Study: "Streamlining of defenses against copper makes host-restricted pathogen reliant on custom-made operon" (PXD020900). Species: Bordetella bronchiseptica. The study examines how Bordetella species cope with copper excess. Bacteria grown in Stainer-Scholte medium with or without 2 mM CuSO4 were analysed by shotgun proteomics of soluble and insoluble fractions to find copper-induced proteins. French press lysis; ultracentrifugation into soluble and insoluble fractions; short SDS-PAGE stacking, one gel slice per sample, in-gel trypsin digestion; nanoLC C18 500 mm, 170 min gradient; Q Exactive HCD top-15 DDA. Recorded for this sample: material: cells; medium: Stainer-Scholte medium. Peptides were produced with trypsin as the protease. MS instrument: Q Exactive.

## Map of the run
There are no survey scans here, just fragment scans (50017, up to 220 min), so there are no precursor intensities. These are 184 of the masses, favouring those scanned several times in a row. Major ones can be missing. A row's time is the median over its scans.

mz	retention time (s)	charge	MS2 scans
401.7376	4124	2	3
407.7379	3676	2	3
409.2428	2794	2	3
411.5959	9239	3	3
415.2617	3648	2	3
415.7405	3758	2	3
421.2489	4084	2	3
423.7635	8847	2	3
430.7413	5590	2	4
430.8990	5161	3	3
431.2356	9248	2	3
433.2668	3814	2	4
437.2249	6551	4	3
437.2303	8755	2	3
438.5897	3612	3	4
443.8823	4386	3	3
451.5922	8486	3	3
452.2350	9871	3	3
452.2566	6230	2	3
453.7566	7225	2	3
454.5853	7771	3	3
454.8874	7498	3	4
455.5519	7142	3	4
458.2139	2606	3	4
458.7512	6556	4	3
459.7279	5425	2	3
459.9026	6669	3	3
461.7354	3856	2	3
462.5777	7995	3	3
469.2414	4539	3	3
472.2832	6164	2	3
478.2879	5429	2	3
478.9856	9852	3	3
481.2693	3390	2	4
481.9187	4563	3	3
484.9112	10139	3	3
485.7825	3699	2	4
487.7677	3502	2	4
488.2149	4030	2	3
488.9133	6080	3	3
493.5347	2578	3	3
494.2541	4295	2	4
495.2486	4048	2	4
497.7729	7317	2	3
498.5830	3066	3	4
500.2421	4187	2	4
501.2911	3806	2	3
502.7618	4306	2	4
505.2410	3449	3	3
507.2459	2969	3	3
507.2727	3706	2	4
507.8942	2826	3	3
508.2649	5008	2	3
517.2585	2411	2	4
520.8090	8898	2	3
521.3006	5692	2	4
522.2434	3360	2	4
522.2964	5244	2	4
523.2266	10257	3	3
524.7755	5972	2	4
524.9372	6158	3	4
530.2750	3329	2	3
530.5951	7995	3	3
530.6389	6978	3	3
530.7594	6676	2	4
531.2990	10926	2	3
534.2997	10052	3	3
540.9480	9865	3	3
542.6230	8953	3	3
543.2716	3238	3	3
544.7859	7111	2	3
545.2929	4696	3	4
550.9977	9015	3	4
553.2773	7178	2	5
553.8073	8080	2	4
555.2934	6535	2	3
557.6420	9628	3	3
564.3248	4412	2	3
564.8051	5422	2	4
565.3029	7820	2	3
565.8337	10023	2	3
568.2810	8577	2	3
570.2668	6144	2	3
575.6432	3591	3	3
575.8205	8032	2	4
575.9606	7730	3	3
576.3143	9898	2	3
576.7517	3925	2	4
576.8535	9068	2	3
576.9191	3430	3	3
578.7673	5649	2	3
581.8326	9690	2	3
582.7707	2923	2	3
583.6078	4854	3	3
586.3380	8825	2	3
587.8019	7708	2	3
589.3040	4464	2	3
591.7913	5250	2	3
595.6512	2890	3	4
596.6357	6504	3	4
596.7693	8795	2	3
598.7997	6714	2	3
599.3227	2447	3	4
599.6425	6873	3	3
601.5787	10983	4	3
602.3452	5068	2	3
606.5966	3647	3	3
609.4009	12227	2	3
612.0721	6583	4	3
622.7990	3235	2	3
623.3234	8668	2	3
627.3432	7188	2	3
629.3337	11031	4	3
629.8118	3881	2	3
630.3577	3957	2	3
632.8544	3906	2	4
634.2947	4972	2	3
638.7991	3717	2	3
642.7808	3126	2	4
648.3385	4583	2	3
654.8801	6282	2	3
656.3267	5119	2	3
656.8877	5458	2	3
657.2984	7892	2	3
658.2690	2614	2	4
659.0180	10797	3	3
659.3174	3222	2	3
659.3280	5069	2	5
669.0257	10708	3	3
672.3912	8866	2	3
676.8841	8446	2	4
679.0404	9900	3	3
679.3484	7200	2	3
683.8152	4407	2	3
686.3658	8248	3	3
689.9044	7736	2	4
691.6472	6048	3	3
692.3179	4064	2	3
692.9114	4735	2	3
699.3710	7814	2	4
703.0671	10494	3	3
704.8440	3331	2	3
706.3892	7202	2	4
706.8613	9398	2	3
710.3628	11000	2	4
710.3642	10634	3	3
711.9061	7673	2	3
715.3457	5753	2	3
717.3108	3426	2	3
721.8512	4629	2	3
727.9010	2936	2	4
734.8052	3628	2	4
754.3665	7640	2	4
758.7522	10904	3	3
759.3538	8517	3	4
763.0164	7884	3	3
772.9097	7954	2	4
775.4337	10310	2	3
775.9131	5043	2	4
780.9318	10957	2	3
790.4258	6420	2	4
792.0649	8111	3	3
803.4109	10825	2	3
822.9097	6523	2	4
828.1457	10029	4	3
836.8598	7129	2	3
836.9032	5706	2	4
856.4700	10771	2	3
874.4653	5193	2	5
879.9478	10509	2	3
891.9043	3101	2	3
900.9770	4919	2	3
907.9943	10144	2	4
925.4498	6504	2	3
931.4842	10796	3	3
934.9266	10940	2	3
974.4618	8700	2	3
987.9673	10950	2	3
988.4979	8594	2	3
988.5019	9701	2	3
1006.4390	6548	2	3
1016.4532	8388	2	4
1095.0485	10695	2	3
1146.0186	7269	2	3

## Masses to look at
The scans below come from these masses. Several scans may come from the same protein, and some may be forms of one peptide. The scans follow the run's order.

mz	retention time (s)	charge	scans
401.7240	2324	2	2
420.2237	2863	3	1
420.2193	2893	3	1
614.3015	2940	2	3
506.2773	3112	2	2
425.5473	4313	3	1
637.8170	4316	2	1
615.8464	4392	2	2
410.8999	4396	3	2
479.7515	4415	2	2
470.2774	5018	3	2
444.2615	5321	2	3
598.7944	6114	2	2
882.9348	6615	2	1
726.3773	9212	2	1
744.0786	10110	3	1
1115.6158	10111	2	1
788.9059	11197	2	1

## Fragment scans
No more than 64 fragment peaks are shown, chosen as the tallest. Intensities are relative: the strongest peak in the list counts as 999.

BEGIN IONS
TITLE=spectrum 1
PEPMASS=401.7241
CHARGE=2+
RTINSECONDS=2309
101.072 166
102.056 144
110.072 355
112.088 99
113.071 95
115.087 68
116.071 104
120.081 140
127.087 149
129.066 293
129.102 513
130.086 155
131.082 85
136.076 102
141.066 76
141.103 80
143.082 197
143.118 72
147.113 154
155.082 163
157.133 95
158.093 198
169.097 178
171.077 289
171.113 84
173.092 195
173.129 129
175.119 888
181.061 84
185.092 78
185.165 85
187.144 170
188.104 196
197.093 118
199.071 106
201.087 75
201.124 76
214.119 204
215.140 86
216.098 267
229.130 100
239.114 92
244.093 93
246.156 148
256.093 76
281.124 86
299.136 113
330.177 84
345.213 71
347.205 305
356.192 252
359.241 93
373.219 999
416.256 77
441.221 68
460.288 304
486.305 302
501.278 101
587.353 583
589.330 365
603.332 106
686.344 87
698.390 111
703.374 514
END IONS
Rank 1: VNELTAR
Certainty: 99%
Not ruled out: none found
Interpreted peaks: 175.119 is y(1), 246.156 is y(2), 347.205 is y(3), 460.288 is y(4), 589.330 is y(5), 703.374 is y(6), 214.119 is b(2), 158.093 is y(1)-NH3, 229.130 is y(2)-NH3, 330.177 is y(3)-NH3, 686.344 is y(6)-NH3, 197.093 is b(2)-NH3, 102.056 is immonium E, 112.088 is immonium R-NH3

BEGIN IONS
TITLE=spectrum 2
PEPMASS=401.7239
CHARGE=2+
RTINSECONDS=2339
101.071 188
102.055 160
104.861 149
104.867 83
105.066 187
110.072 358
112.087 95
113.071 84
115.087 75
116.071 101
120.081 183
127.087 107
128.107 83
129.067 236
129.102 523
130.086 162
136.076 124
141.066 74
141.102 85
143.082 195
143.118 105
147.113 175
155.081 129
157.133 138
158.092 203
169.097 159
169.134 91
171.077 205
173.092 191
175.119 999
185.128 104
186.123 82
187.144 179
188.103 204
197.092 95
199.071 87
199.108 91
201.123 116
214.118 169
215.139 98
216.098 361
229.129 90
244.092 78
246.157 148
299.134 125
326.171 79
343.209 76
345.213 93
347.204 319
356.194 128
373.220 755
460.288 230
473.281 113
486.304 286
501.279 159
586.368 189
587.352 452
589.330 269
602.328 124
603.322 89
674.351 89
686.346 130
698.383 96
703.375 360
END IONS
Same precursor as scan 1. Recurring here: that scan's b(2), y(1), y(2), y(3), y(4), y(5) and y(6).
Rank 1: VNELTAR
Certainty: 99%
Not ruled out: none found
Interpreted peaks: 175.119 is y(1), 246.157 is y(2), 347.204 is y(3), 460.288 is y(4), 589.330 is y(5), 703.375 is y(6), 214.118 is b(2), 158.092 is y(1)-NH3, 229.129 is y(2)-NH3, 686.346 is y(6)-NH3, 197.092 is b(2)-NH3, 186.123 is a(2), 102.055 is immonium E, 112.087 is immonium R-NH3

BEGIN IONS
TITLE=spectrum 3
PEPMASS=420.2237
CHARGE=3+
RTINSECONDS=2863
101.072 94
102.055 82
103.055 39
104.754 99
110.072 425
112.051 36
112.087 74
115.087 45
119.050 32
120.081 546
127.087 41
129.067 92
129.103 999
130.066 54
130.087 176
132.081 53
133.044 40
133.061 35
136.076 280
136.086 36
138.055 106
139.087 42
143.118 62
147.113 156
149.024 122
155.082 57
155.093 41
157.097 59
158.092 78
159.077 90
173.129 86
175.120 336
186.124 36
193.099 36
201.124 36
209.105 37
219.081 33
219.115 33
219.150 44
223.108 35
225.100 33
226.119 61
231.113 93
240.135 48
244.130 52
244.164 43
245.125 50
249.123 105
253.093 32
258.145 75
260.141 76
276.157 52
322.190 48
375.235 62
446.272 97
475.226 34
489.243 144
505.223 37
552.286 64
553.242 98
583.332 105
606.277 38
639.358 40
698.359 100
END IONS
Rank 1: GVFEKDHALSR
Certainty: 99%
Not ruled out: none found
Interpreted peaks: 175.120 is y(1), 375.235 is y(3), 446.272 is y(4), 583.332 is y(5), 698.359 is y(6), 157.097 is b(2), 158.092 is y(1)-NH3, 245.125 is y(2)-NH3, 139.087 is b(2)-H2O, 129.103 is a(2), 173.129 is int LS-CO, 201.124 is int LS, 209.105 is int HA, 225.100 is int DH-CO, 240.135 is int EK-H2O, 244.130 is int KD, 253.093 is int DH, 258.145 is int EK, 322.190 is int HAL, 102.055 is immonium E, 110.072 is immonium H, 112.087 is immonium R-NH3, 120.081 is immonium F

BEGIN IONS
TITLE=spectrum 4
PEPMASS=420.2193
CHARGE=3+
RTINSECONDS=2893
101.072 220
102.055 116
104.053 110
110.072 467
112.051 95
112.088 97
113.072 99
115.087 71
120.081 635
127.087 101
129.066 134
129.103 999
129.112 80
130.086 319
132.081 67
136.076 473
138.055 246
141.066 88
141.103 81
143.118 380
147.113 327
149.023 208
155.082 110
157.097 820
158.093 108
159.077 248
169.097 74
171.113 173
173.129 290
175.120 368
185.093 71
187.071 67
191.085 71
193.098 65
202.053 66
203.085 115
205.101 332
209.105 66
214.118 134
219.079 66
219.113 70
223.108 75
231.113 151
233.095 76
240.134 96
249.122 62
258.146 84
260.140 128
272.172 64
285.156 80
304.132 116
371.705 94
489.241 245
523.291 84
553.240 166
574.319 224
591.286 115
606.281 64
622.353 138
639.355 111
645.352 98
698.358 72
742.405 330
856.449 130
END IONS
Same precursor as scan 3. The peaks in common include that scan's b(2), y(1) and y(6).
Rank 1: GVFEKDHALSR
Certainty: 65%
Not ruled out: other 35%
Interpreted peaks: 175.120 is y(1), 698.358 is y(6), 157.097 is b(2), 158.093 is y(1)-NH3, 129.103 is a(2), 102.055 is immonium E, 110.072 is immonium H, 112.088 is immonium R-NH3, 120.081 is immonium F, 129.112 is immonium R

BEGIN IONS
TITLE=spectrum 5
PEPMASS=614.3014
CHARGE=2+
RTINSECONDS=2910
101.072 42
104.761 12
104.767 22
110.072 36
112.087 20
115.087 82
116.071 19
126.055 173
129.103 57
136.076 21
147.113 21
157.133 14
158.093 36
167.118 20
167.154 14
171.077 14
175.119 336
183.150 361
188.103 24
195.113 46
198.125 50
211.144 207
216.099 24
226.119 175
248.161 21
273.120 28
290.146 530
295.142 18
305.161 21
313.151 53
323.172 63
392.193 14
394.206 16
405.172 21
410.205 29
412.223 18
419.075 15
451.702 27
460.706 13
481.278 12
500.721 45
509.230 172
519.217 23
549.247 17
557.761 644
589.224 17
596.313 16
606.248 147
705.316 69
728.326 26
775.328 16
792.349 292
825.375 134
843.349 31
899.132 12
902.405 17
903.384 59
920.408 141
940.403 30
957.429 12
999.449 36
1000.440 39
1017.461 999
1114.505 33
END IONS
Rank 1: IPPQSVSNDDR
Certainty: 99%
Not ruled out: none found
Interpreted peaks: 175.119 is y(1), 290.146 is y(2), 405.172 is y(3), 519.217 is y(4), 606.248 is y(5), 705.316 is y(6), 792.349 is y(7), 920.408 is y(8), 460.706 is y(8)++, 1017.461 is y(9), 509.230 is y(9)++, 1114.505 is y(10), 557.761 is y(10)++, 211.144 is b(2), 158.093 is y(1)-NH3, 273.120 is y(2)-NH3, 589.224 is y(5)-NH3, 775.328 is y(7)-NH3, 902.405 is y(8)-H2O, 903.384 is y(8)-NH3, 451.702 is y(8)-H2O++, 999.449 is y(9)-H2O, 1000.440 is y(9)-NH3, 500.721 is y(9)-NH3++, 549.247 is y(10)-NH3++, 183.150 is a(2), 167.118 is int PP-CO, 188.103 is int QS-CO, 195.113 is int PP, 198.125 is int PQ-CO, 216.099 is int QS, 226.119 is int PQ, 295.142 is int PQS-H2O, 313.151 is int PQS, 323.172 is int PPQ, 410.205 is int PPQS, 101.072 is immonium Q, 112.087 is immonium R-NH3

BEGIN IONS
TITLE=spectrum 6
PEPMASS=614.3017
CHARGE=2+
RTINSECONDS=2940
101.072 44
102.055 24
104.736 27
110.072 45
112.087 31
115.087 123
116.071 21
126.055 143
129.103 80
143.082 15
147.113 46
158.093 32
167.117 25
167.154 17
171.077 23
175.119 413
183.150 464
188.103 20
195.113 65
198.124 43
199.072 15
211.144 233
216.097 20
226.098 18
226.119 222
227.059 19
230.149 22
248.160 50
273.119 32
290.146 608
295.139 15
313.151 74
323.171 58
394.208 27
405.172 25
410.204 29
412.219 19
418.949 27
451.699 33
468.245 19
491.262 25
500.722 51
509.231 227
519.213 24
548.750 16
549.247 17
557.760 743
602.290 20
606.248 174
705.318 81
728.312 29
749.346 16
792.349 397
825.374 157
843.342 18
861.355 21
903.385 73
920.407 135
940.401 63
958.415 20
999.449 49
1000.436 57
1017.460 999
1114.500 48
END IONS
Same precursor as scan 5. Recurring here: scan 5's y(4), y(5), y(6), y(7), y(8), y(9), y(9)++ and y(10)++.
Rank 1: IPPQSVSNDDR
Certainty: 99%
Not ruled out: none found
Interpreted peaks: 175.119 is y(1), 290.146 is y(2), 405.172 is y(3), 519.213 is y(4), 606.248 is y(5), 705.318 is y(6), 792.349 is y(7), 920.407 is y(8), 1017.460 is y(9), 509.231 is y(9)++, 557.760 is y(10)++, 211.144 is b(2), 158.093 is y(1)-NH3, 273.119 is y(2)-NH3, 903.385 is y(8)-NH3, 451.699 is y(8)-H2O++, 999.449 is y(9)-H2O, 1000.436 is y(9)-NH3, 500.722 is y(9)-NH3++, 548.750 is y(10)-H2O++, 549.247 is y(10)-NH3++, 183.150 is a(2), 167.117 is int PP-CO, 188.103 is int QS-CO, 195.113 is int PP, 198.124 is int PQ-CO, 216.097 is int QS, 226.119 is int PQ, 295.139 is int PQS-H2O, 313.151 is int PQS, 323.171 is int PPQ, 410.204 is int PPQS, 412.219 is int PQSV, 101.072 is immonium Q, 112.087 is immonium R-NH3

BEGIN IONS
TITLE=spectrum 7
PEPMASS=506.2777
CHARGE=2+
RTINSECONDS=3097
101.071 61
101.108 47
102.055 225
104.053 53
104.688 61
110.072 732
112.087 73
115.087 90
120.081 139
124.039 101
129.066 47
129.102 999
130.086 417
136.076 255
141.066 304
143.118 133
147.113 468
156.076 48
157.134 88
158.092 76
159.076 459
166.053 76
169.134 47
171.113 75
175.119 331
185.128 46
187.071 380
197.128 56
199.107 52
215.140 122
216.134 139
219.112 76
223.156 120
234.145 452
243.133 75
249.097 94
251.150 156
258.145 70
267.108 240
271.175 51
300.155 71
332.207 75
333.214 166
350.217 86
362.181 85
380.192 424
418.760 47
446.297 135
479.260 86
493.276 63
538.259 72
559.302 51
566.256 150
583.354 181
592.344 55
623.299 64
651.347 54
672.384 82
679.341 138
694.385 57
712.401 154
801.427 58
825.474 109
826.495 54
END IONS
Rank 1: GEIEHIVSK
Certainty: 99%
Not ruled out: none found
Interpreted peaks: 147.113 is y(1), 234.145 is y(2), 333.214 is y(3), 446.297 is y(4), 583.354 is y(5), 712.401 is y(6), 825.474 is y(7), 187.071 is b(2), 300.155 is b(3), 566.256 is b(5), 679.341 is b(6), 129.102 is y(1)-H2O, 130.086 is y(1)-NH3, 216.134 is y(2)-H2O, 215.140 is y(4)-NH3++, 694.385 is y(6)-H2O, 159.076 is a(2), 538.259 is a(5), 651.347 is a(6), 223.156 is int HI-CO, 243.133 is int EI, 249.097 is int EH-H2O, 251.150 is int HI, 267.108 is int EH, 350.217 is int HIV, 362.181 is int IEH-H2O, 380.192 is int IEH, 479.260 is int EHIV, 493.276 is int IEHI, 101.108 is immonium K, 102.055 is immonium E, 110.072 is immonium H

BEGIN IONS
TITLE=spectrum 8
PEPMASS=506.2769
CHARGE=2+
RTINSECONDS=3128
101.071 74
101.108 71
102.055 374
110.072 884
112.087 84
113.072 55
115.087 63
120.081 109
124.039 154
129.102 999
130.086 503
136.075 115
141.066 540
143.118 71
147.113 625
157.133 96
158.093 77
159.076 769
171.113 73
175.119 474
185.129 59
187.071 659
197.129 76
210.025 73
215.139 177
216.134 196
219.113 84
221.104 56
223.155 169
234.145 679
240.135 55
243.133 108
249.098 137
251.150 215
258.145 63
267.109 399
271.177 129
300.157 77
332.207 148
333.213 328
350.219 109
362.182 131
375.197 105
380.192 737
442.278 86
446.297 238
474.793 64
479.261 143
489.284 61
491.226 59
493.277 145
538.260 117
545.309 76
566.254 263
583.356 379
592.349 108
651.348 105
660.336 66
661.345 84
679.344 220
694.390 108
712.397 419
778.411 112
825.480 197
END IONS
Same precursor as scan 7. Shared peaks include that scan's b(6), y(1), y(2), y(3), y(4), y(5), y(6) and y(7).
Rank 1: GEIEHIVSK
Certainty: 99%
Not ruled out: none found
Interpreted peaks: 147.113 is y(1), 234.145 is y(2), 333.213 is y(3), 446.297 is y(4), 583.356 is y(5), 712.397 is y(6), 825.480 is y(7), 187.071 is b(2), 300.157 is b(3), 566.254 is b(5), 679.344 is b(6), 778.411 is b(7), 129.102 is y(1)-H2O, 130.086 is y(1)-NH3, 216.134 is y(2)-H2O, 215.139 is y(4)-NH3++, 694.390 is y(6)-H2O, 159.076 is a(2), 538.260 is a(5), 651.348 is a(6), 223.155 is int HI-CO, 243.133 is int EI, 249.098 is int EH-H2O, 251.150 is int HI, 267.109 is int EH, 350.219 is int HIV, 362.182 is int IEH-H2O, 380.192 is int IEH, 479.261 is int EHIV, 493.277 is int IEHI, 101.108 is immonium K, 102.055 is immonium E, 110.072 is immonium H

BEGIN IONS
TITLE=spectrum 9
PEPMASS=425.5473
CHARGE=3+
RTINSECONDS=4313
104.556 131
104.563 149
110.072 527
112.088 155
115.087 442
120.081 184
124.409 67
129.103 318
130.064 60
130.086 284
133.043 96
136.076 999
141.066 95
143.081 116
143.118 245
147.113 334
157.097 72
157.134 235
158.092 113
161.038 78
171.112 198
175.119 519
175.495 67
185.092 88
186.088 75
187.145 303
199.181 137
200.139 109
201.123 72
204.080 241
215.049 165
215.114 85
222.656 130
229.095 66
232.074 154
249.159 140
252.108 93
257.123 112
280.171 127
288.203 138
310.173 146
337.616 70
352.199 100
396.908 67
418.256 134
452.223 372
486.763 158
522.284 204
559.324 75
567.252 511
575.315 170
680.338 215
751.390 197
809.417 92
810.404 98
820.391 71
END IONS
Rank 1: AC(+57.02)AANLDDLRR
Certainty: 99%
Not ruled out: none found
Interpreted peaks: 175.119 is y(1), 222.656 is y(3)++, 559.324 is y(4), 280.171 is y(4)++, 486.763 is y(8)++, 522.284 is y(9)++, 232.074 is b(2), 158.092 is y(1)-NH3, 204.080 is a(2), 112.088 is immonium R-NH3, 133.043 is immonium C(cam)

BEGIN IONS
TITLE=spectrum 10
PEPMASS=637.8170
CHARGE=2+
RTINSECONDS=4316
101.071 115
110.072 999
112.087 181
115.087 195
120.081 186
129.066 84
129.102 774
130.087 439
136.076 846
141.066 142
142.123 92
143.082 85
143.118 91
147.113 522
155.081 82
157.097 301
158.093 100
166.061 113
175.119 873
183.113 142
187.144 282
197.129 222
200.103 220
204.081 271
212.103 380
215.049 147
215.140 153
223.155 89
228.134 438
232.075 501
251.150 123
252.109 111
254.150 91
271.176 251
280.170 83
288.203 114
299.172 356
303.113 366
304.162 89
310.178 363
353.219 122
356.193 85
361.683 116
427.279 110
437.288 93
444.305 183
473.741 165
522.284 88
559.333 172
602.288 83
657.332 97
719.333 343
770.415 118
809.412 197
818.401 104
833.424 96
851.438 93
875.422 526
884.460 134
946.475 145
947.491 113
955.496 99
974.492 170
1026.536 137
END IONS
The same neutral mass as scan 9, in a different charge state and at about the same time. The peaks in common include scan 9's b(2), y(1), y(4) and y(9)++.
Rank 1: AC(+57.02)AANLDDLRR
Certainty: 98%
Not ruled out: none found
Interpreted peaks: 175.119 is y(1), 444.305 is y(3), 559.333 is y(4), 522.284 is y(9)++, 232.075 is b(2), 303.113 is b(3), 158.093 is y(1)-NH3, 427.279 is y(3)-NH3, 657.332 is y(5)-NH3, 770.415 is y(6)-NH3, 884.460 is y(7)-NH3, 955.496 is y(8)-NH3, 1026.536 is y(9)-NH3, 204.081 is a(2), 112.087 is immonium R-NH3
Probably co-isolated: VGAAVGVGAGTEER/2 at m/z 636.83, with 157.097 is b(2), 228.134 is b(3), 299.172 is b(4), 304.162 is y(2), 719.333 is y(7), 818.401 is y(8), 875.422 is y(9), 974.492 is y(10)

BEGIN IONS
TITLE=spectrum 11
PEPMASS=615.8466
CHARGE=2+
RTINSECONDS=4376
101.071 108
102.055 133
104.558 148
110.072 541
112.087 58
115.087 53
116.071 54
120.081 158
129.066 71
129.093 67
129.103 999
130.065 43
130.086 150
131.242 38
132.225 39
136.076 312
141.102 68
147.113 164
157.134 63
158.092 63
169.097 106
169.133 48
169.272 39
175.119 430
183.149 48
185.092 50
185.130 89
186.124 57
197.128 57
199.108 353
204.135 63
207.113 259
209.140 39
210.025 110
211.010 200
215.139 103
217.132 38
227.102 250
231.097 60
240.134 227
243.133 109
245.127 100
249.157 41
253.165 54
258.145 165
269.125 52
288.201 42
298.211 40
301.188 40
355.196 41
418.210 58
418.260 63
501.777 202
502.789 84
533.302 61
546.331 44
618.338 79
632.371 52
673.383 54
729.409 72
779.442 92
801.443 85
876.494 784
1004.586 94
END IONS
Rank 1: PEKPFVTSGIR
Certainty: 99%
Not ruled out: none found
Interpreted peaks: 175.119 is y(1), 288.201 is y(2), 533.302 is y(5), 632.371 is y(6), 779.442 is y(7), 876.494 is y(8), 1004.586 is y(9), 227.102 is b(2), 355.196 is b(3), 158.092 is y(1)-NH3, 199.108 is a(2), 240.134 is int SGI-H2O, 258.145 is int SGI, 102.055 is immonium E, 112.087 is immonium R-NH3, 120.081 is immonium F

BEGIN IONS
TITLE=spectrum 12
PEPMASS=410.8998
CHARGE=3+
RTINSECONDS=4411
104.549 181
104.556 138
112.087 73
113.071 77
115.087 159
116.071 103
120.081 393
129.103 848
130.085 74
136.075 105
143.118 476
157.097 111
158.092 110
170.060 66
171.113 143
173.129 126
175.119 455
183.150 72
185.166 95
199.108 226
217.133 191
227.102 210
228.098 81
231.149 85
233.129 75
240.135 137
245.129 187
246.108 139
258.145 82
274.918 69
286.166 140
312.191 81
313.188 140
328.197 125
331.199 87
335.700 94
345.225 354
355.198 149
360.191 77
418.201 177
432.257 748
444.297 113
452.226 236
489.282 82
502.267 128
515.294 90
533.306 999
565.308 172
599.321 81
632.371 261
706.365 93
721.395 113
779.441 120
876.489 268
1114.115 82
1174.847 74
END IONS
Same neutral mass as scan 11, in a different charge state. The peaks in common include that scan's b(2), b(3), y(1), y(5), y(6), y(7) and y(8).
Rank 1: PEKPFVTSGIR
Certainty: 99%
Not ruled out: none found
Interpreted peaks: 175.119 is y(1), 345.225 is y(3), 432.257 is y(4), 533.306 is y(5), 632.371 is y(6), 779.441 is y(7), 876.489 is y(8), 227.102 is b(2), 355.198 is b(3), 599.321 is b(5), 158.092 is y(1)-NH3, 328.197 is y(3)-NH3, 515.294 is y(5)-H2O, 199.108 is a(2), 143.118 is int GI-CO, 171.113 is int GI, 217.133 is int PF-CO, 228.098 is int TSG-H2O, 240.135 is int EK-H2O, 245.129 is int PF, 246.108 is int TSG, 258.145 is int EK, 502.267 is int EKPF, 112.087 is immonium R-NH3, 120.081 is immonium F

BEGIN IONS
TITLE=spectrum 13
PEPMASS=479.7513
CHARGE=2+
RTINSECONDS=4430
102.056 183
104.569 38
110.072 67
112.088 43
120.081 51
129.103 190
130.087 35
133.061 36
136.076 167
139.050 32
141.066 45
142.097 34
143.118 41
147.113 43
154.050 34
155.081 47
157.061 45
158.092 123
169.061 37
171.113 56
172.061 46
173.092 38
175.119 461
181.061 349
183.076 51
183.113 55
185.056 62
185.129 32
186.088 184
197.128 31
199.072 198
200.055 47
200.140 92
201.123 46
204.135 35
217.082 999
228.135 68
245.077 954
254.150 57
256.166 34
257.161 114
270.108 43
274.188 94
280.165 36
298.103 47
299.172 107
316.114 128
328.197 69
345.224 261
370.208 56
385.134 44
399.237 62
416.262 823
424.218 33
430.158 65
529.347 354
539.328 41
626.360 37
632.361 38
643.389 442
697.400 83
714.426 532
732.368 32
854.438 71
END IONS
Rank 1: DEANIAAVR
Certainty: 99%
Not ruled out: none found
Interpreted peaks: 175.119 is y(1), 274.188 is y(2), 345.224 is y(3), 416.262 is y(4), 529.347 is y(5), 643.389 is y(6), 714.426 is y(7), 245.077 is b(2), 316.114 is b(3), 430.158 is b(4), 158.092 is y(1)-NH3, 257.161 is y(2)-NH3, 328.197 is y(3)-NH3, 399.237 is y(4)-NH3, 626.360 is y(6)-NH3, 697.400 is y(7)-NH3, 298.103 is b(3)-H2O, 217.082 is a(2), 143.118 is int AV-CO, 171.113 is int AV, 185.129 is int IA, 186.088 is int AN, 200.140 is int NI-CO, 228.135 is int NI, 256.166 is int IAA, 299.172 is int ANI, 370.208 is int ANIA, 102.056 is immonium E, 112.088 is immonium R-NH3

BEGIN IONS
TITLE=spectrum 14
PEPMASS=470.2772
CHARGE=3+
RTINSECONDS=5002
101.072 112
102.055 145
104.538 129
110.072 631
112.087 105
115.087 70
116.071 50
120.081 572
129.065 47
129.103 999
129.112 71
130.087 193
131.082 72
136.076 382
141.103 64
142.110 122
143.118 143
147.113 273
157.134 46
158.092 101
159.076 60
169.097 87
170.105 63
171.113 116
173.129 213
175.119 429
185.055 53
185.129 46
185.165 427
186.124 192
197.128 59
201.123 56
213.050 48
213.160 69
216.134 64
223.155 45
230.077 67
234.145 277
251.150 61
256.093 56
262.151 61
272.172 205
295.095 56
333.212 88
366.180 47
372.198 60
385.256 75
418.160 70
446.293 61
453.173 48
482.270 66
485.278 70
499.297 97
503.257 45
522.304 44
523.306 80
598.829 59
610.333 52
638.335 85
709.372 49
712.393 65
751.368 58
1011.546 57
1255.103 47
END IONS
Relative to scan 7, the neutral mass is about 397.27 Da heavier. The peaks in common include that scan's y(1), y(2), y(3), y(4) and y(6).
Rank 1: VIGKGEIEHIVSK
Certainty: 99%
Not ruled out: none found
Interpreted peaks: 147.113 is y(1), 234.145 is y(2), 333.212 is y(3), 446.293 is y(4), 712.393 is y(6), 1011.546 is y(9), 598.829 is y(11)++, 213.160 is b(2), 482.270 is b(9)++, 129.103 is y(1)-H2O, 130.087 is y(1)-NH3, 216.134 is y(2)-H2O, 185.165 is a(2), 102.055 is immonium E, 110.072 is immonium H

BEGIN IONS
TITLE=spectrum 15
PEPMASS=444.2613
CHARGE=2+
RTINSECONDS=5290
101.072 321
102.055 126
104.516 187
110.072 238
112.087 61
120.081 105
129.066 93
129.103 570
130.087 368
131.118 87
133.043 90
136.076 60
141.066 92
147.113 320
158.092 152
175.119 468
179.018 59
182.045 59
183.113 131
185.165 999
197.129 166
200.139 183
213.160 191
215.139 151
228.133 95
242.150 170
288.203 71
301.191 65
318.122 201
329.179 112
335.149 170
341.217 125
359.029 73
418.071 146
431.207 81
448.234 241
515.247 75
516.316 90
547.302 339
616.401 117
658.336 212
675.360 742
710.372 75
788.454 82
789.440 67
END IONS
Rank 1: VIQVLC(+57.02)R
Certainty: 99%
Not ruled out: none found
Interpreted peaks: 175.119 is y(1), 335.149 is y(2), 448.234 is y(3), 547.302 is y(4), 675.360 is y(5), 213.160 is b(2), 341.217 is b(3), 158.092 is y(1)-NH3, 318.122 is y(2)-NH3, 431.207 is y(3)-NH3, 658.336 is y(5)-NH3, 185.165 is a(2), 200.139 is int QV-CO, 228.133 is int QV, 242.150 is int IQ, 101.072 is immonium Q, 112.087 is immonium R-NH3, 133.043 is immonium C(cam)

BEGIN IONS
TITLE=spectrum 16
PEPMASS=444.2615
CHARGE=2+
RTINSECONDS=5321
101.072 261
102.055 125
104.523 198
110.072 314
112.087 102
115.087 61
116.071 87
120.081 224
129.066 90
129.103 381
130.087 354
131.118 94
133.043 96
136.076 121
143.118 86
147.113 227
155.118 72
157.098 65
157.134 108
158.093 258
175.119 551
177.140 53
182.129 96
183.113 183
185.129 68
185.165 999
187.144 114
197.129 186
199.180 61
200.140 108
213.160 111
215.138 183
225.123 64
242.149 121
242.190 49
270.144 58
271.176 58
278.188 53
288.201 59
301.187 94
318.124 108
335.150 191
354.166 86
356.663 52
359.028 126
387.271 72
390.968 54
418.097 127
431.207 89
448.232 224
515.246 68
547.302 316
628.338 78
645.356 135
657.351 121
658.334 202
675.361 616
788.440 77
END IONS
Same precursor as scan 15. Recurring here: that scan's b(2), y(1), y(2), y(3), y(4) and y(5).
Rank 1: VIQVLC(+57.02)R
Certainty: 99%
Not ruled out: none found
Interpreted peaks: 175.119 is y(1), 335.150 is y(2), 448.232 is y(3), 547.302 is y(4), 675.361 is y(5), 788.440 is y(6), 213.160 is b(2), 158.093 is y(1)-NH3, 318.124 is y(2)-NH3, 431.207 is y(3)-NH3, 658.334 is y(5)-NH3, 185.165 is a(2), 242.149 is int IQ, 101.072 is immonium Q, 112.087 is immonium R-NH3, 133.043 is immonium C(cam)

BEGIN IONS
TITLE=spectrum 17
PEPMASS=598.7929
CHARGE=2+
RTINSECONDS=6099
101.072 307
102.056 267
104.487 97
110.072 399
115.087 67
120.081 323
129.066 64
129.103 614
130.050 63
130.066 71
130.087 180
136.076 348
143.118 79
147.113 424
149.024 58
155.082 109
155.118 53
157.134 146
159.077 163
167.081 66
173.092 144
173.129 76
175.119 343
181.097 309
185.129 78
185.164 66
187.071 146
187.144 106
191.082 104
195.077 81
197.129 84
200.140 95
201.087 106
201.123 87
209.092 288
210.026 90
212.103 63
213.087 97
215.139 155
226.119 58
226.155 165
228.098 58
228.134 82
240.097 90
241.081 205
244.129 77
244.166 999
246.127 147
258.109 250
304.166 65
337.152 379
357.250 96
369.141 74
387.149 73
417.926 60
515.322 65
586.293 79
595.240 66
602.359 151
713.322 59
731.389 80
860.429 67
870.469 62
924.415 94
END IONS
Rank 1: (-17.03)-QPQEESSALPK
Certainty: 99%
Not ruled out: none found
Interpreted peaks: 147.113 is y(1), 244.166 is y(2), 357.250 is y(3), 515.322 is y(5), 602.359 is y(6), 731.389 is y(7), 860.429 is y(8), 209.092 is b(2), 337.152 is b(3), 595.240 is b(5), 129.103 is y(1)-H2O, 130.087 is y(1)-NH3, 226.155 is y(2)-H2O, 191.082 is b(2)-H2O, 181.097 is a(2), 369.141 is int QEE-H2O, 387.149 is int QEE, 101.072 is immonium Q, 102.056 is immonium E

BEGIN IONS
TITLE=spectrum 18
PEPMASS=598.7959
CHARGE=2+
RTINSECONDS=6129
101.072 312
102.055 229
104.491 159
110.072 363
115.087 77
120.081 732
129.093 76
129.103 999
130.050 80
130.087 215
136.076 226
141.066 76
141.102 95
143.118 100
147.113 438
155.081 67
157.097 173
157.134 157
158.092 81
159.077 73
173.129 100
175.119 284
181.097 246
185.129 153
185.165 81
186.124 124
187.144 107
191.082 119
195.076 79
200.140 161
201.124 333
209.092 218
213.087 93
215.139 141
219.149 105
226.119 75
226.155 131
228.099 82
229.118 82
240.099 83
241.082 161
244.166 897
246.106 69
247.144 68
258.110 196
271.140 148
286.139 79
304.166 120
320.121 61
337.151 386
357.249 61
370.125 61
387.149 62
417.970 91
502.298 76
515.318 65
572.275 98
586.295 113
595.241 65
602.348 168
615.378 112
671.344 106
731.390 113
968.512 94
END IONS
The same precursor as scan 17. Shared peaks include that scan's b(3), b(5), y(1), y(2), y(3), y(5), y(6) and y(7).
Rank 1: (-17.03)-QPQEESSALPK
Certainty: 99%
Not ruled out: none found
Interpreted peaks: 147.113 is y(1), 244.166 is y(2), 357.249 is y(3), 515.318 is y(5), 602.348 is y(6), 731.390 is y(7), 209.092 is b(2), 337.151 is b(3), 595.241 is b(5), 129.103 is y(1)-H2O, 130.087 is y(1)-NH3, 226.155 is y(2)-H2O, 191.082 is b(2)-H2O, 320.121 is b(3)-NH3, 181.097 is a(2), 228.099 is int SSA-H2O, 246.106 is int SSA, 387.149 is int QEE, 101.072 is immonium Q, 102.055 is immonium E

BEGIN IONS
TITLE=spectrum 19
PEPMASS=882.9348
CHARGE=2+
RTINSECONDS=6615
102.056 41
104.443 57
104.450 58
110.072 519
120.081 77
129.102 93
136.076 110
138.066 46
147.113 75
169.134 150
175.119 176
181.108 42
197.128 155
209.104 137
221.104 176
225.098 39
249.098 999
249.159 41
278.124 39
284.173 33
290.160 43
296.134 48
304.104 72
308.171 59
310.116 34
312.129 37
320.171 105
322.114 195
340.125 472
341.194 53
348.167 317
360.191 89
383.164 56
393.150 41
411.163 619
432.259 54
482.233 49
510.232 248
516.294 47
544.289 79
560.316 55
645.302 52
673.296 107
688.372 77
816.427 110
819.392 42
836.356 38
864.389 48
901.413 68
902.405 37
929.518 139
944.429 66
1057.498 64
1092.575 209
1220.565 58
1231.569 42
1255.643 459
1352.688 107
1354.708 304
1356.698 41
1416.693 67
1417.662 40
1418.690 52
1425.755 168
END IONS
Rank 1: DSHAVYYLQQQGVTR
Certainty: 99%
Not ruled out: none found
Interpreted peaks: 175.119 is y(1), 432.259 is y(4), 560.316 is y(5), 688.372 is y(6), 816.427 is y(7), 929.518 is y(8), 1092.575 is y(9), 1255.643 is y(10), 1354.708 is y(11), 1425.755 is y(12), 340.125 is b(3), 411.163 is b(4), 510.232 is b(5), 673.296 is b(6), 836.356 is b(7), 322.114 is b(3)-H2O, 393.150 is b(4)-H2O, 312.129 is a(3), 482.233 is a(5), 645.302 is a(6), 181.108 is int HA-CO, 209.104 is int HA, 225.098 is int SH, 278.124 is int SHA-H2O, 296.134 is int SHA, 308.171 is int HAV, 110.072 is immonium H, 136.076 is immonium Y

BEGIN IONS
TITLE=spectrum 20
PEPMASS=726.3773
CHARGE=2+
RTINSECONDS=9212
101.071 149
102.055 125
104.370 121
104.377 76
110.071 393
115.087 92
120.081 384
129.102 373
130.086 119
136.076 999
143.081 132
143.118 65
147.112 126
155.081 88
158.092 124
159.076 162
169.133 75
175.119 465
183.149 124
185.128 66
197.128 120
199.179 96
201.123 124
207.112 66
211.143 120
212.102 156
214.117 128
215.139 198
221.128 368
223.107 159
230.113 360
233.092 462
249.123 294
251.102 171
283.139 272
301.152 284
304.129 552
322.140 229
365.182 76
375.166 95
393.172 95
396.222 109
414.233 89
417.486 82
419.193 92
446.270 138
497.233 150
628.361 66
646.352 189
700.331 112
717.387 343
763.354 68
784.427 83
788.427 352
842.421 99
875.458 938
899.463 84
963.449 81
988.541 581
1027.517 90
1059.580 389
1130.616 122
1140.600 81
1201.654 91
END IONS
Rank 1: YSAAALSAAAELSAR
Certainty: 99%
Not ruled out: none found
Interpreted peaks: 175.119 is y(1), 446.270 is y(4), 646.352 is y(6), 717.387 is y(7), 788.427 is y(8), 875.458 is y(9), 988.541 is y(10), 1059.580 is y(11), 1130.616 is y(12), 1201.654 is y(13), 251.102 is b(2), 322.140 is b(3), 393.172 is b(4), 158.092 is y(1)-NH3, 233.092 is b(2)-H2O, 304.129 is b(3)-H2O, 375.166 is b(4)-H2O, 223.107 is a(2), 365.182 is a(4), 115.087 is int AA-CO, 143.081 is int AA, 159.076 is int SA, 185.128 is int AL, 201.123 is int LS, 212.102 is int SAA-H2O, 214.117 is int AAA, 230.113 is int SAA, 301.152 is int SAAA, 102.055 is immonium E, 136.076 is immonium Y

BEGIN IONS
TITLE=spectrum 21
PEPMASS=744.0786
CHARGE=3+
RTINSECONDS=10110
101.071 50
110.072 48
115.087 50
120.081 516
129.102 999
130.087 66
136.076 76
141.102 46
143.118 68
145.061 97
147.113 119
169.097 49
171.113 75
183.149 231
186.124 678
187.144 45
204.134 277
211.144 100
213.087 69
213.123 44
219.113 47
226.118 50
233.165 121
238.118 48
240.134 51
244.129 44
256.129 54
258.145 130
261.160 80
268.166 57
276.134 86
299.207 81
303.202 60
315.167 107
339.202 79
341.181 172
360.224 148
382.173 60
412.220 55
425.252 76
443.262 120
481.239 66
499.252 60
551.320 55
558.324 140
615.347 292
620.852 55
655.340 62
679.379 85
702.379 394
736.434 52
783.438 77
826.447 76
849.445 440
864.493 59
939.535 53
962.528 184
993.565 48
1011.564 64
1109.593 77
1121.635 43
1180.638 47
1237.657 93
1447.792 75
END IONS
Rank 1: SGLGKPDKPIGAFLFSGPTGVGK
Certainty: 99%
Not ruled out: none found
Interpreted peaks: 147.113 is y(1), 204.134 is y(2), 303.202 is y(3), 360.224 is y(4), 558.324 is y(6), 615.347 is y(7), 702.379 is y(8), 849.445 is y(9), 962.528 is y(10), 1109.593 is y(11), 1180.638 is y(12), 1237.657 is y(13), 1447.792 is y(15), 145.061 is b(2), 258.145 is b(3), 315.167 is b(4), 443.262 is b(5), 655.340 is b(7), 783.438 is b(8), 993.565 is b(10), 1121.635 is b(12), 129.102 is y(1)-H2O, 130.087 is y(1)-NH3, 186.124 is y(2)-H2O, 240.134 is b(3)-H2O, 425.252 is b(5)-H2O, 143.118 is int GL-CO, 171.113 is int GL, 183.149 is int PI-CO, 211.144 is int PI, 213.087 is int PD, 219.113 is int AF, 233.165 is int FL-CO, 238.118 is int GPT-H2O, 244.129 is int DK, 256.129 is int GPT, 261.160 is int FL, 268.166 is int PIG, 276.134 is int GAF, 299.207 is int LGK, 339.202 is int PIGA, 341.181 is int KPD, 412.220 is int PTGVG, 551.320 is int PDKPI, 120.081 is immonium F

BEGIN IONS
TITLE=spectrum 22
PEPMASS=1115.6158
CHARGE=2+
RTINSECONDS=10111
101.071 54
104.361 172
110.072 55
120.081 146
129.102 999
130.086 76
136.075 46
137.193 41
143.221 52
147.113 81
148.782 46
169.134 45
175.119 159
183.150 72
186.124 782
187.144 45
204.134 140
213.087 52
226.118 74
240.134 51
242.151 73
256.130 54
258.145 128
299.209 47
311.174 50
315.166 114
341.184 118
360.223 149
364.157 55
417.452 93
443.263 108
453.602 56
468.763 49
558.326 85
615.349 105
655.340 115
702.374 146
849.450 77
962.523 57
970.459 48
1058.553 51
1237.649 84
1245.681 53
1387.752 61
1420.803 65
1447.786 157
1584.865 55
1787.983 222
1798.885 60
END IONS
The same neutral mass as scan 21, in a different charge state and at about the same time. The peaks in common include scan 21's y(4), y(6), y(7), y(8), y(9), y(10), y(13) and y(15).
Rank 1: SGLGKPDKPIGAFLFSGPTGVGK
Certainty: 99%
Not ruled out: none found
Interpreted peaks: 147.113 is y(1), 204.134 is y(2), 360.223 is y(4), 558.326 is y(6), 615.349 is y(7), 702.374 is y(8), 849.450 is y(9), 962.523 is y(10), 1237.649 is y(13), 1447.786 is y(15), 1787.983 is y(18), 258.145 is b(3), 315.166 is b(4), 443.263 is b(5), 655.340 is b(7), 129.102 is y(1)-H2O, 130.086 is y(1)-NH3, 186.124 is y(2)-H2O, 240.134 is b(3)-H2O, 242.151 is int IGA, 256.130 is int GPT, 299.209 is int LGK, 341.184 is int KPD, 120.081 is immonium F

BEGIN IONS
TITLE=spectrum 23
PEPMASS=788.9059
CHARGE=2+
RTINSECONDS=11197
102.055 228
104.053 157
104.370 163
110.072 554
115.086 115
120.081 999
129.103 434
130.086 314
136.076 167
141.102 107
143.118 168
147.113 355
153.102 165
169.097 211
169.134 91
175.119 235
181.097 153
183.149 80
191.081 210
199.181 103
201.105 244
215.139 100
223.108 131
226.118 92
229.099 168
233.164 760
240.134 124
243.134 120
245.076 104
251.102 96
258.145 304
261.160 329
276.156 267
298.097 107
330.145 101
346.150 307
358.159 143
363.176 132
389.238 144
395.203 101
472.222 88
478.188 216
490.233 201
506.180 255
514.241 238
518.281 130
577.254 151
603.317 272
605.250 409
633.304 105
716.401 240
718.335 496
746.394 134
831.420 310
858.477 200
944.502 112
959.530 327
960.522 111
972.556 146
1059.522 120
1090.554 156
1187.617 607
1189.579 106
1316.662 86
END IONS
Rank 1: (-17.03)-QPHC(+57.02)VLLLDEIEK
Certainty: 99%
Not ruled out: none found
Interpreted peaks: 147.113 is y(1), 276.156 is y(2), 389.238 is y(3), 518.281 is y(4), 633.304 is y(5), 746.394 is y(6), 972.556 is y(8), 346.150 is b(3), 506.180 is b(4), 605.250 is b(5), 718.335 is b(6), 831.420 is b(7), 944.502 is b(8), 1059.522 is b(9), 129.103 is y(1)-H2O, 130.086 is y(1)-NH3, 258.145 is y(2)-H2O, 191.081 is b(2)-H2O, 181.097 is a(2), 478.188 is a(4), 577.254 is a(5), 358.159 is int LDE, 102.055 is immonium E, 110.072 is immonium H

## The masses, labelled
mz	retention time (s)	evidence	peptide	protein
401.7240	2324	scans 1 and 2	VNELTAR	glyA2
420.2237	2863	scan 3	GVFEKDHALSR	clpA
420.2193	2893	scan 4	GVFEKDHALSR (uncertain)	clpA, if the peptide is right
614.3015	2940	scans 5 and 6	IPPQSVSNDDR	clpA
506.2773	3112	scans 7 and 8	GEIEHIVSK	clpA
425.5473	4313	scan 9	AC(+57.02)AANLDDLRR	clpA
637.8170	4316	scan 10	AC(+57.02)AANLDDLRR	clpA
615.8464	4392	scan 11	PEKPFVTSGIR	glyA2
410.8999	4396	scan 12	PEKPFVTSGIR	glyA2
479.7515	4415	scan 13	DEANIAAVR	glyA2
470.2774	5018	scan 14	VIGKGEIEHIVSK	clpA
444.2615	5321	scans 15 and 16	VIQVLC(+57.02)R	clpA
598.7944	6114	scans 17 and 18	(-17.03)-QPQEESSALPK	clpA
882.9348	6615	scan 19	DSHAVYYLQQQGVTR	clpA
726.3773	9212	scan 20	YSAAALSAAAELSAR	clpA
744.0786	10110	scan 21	SGLGKPDKPIGAFLFSGPTGVGK	clpA
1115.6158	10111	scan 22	SGLGKPDKPIGAFLFSGPTGVGK	clpA
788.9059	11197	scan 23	(-17.03)-QPHC(+57.02)VLLLDEIEK	clpA

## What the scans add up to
- Scans 1, 2, 11, 12 and 13: 3 peptides of Serine hydroxymethyltransferase 2 (glyA2, Q7WFD2). These scans cover residues 350-360, 392-400 and 403-409 of its 415 residues.
- Scans 3, 5, 6, 7, 8, 9, 10, 14, 15, 16, 17, 18, 19, 20, 21, 22 and 23: 11 peptides of ATP-dependent clp protease ATP-binding (clpA, A0A0H3LL44). These scans cover residues 58-68, 130-144, 158-168, 215-221, 346-356, 390-404, 437-449, 453-463, 496-518 and 573-585 of its 782 residues. Scan 4 may belong here too.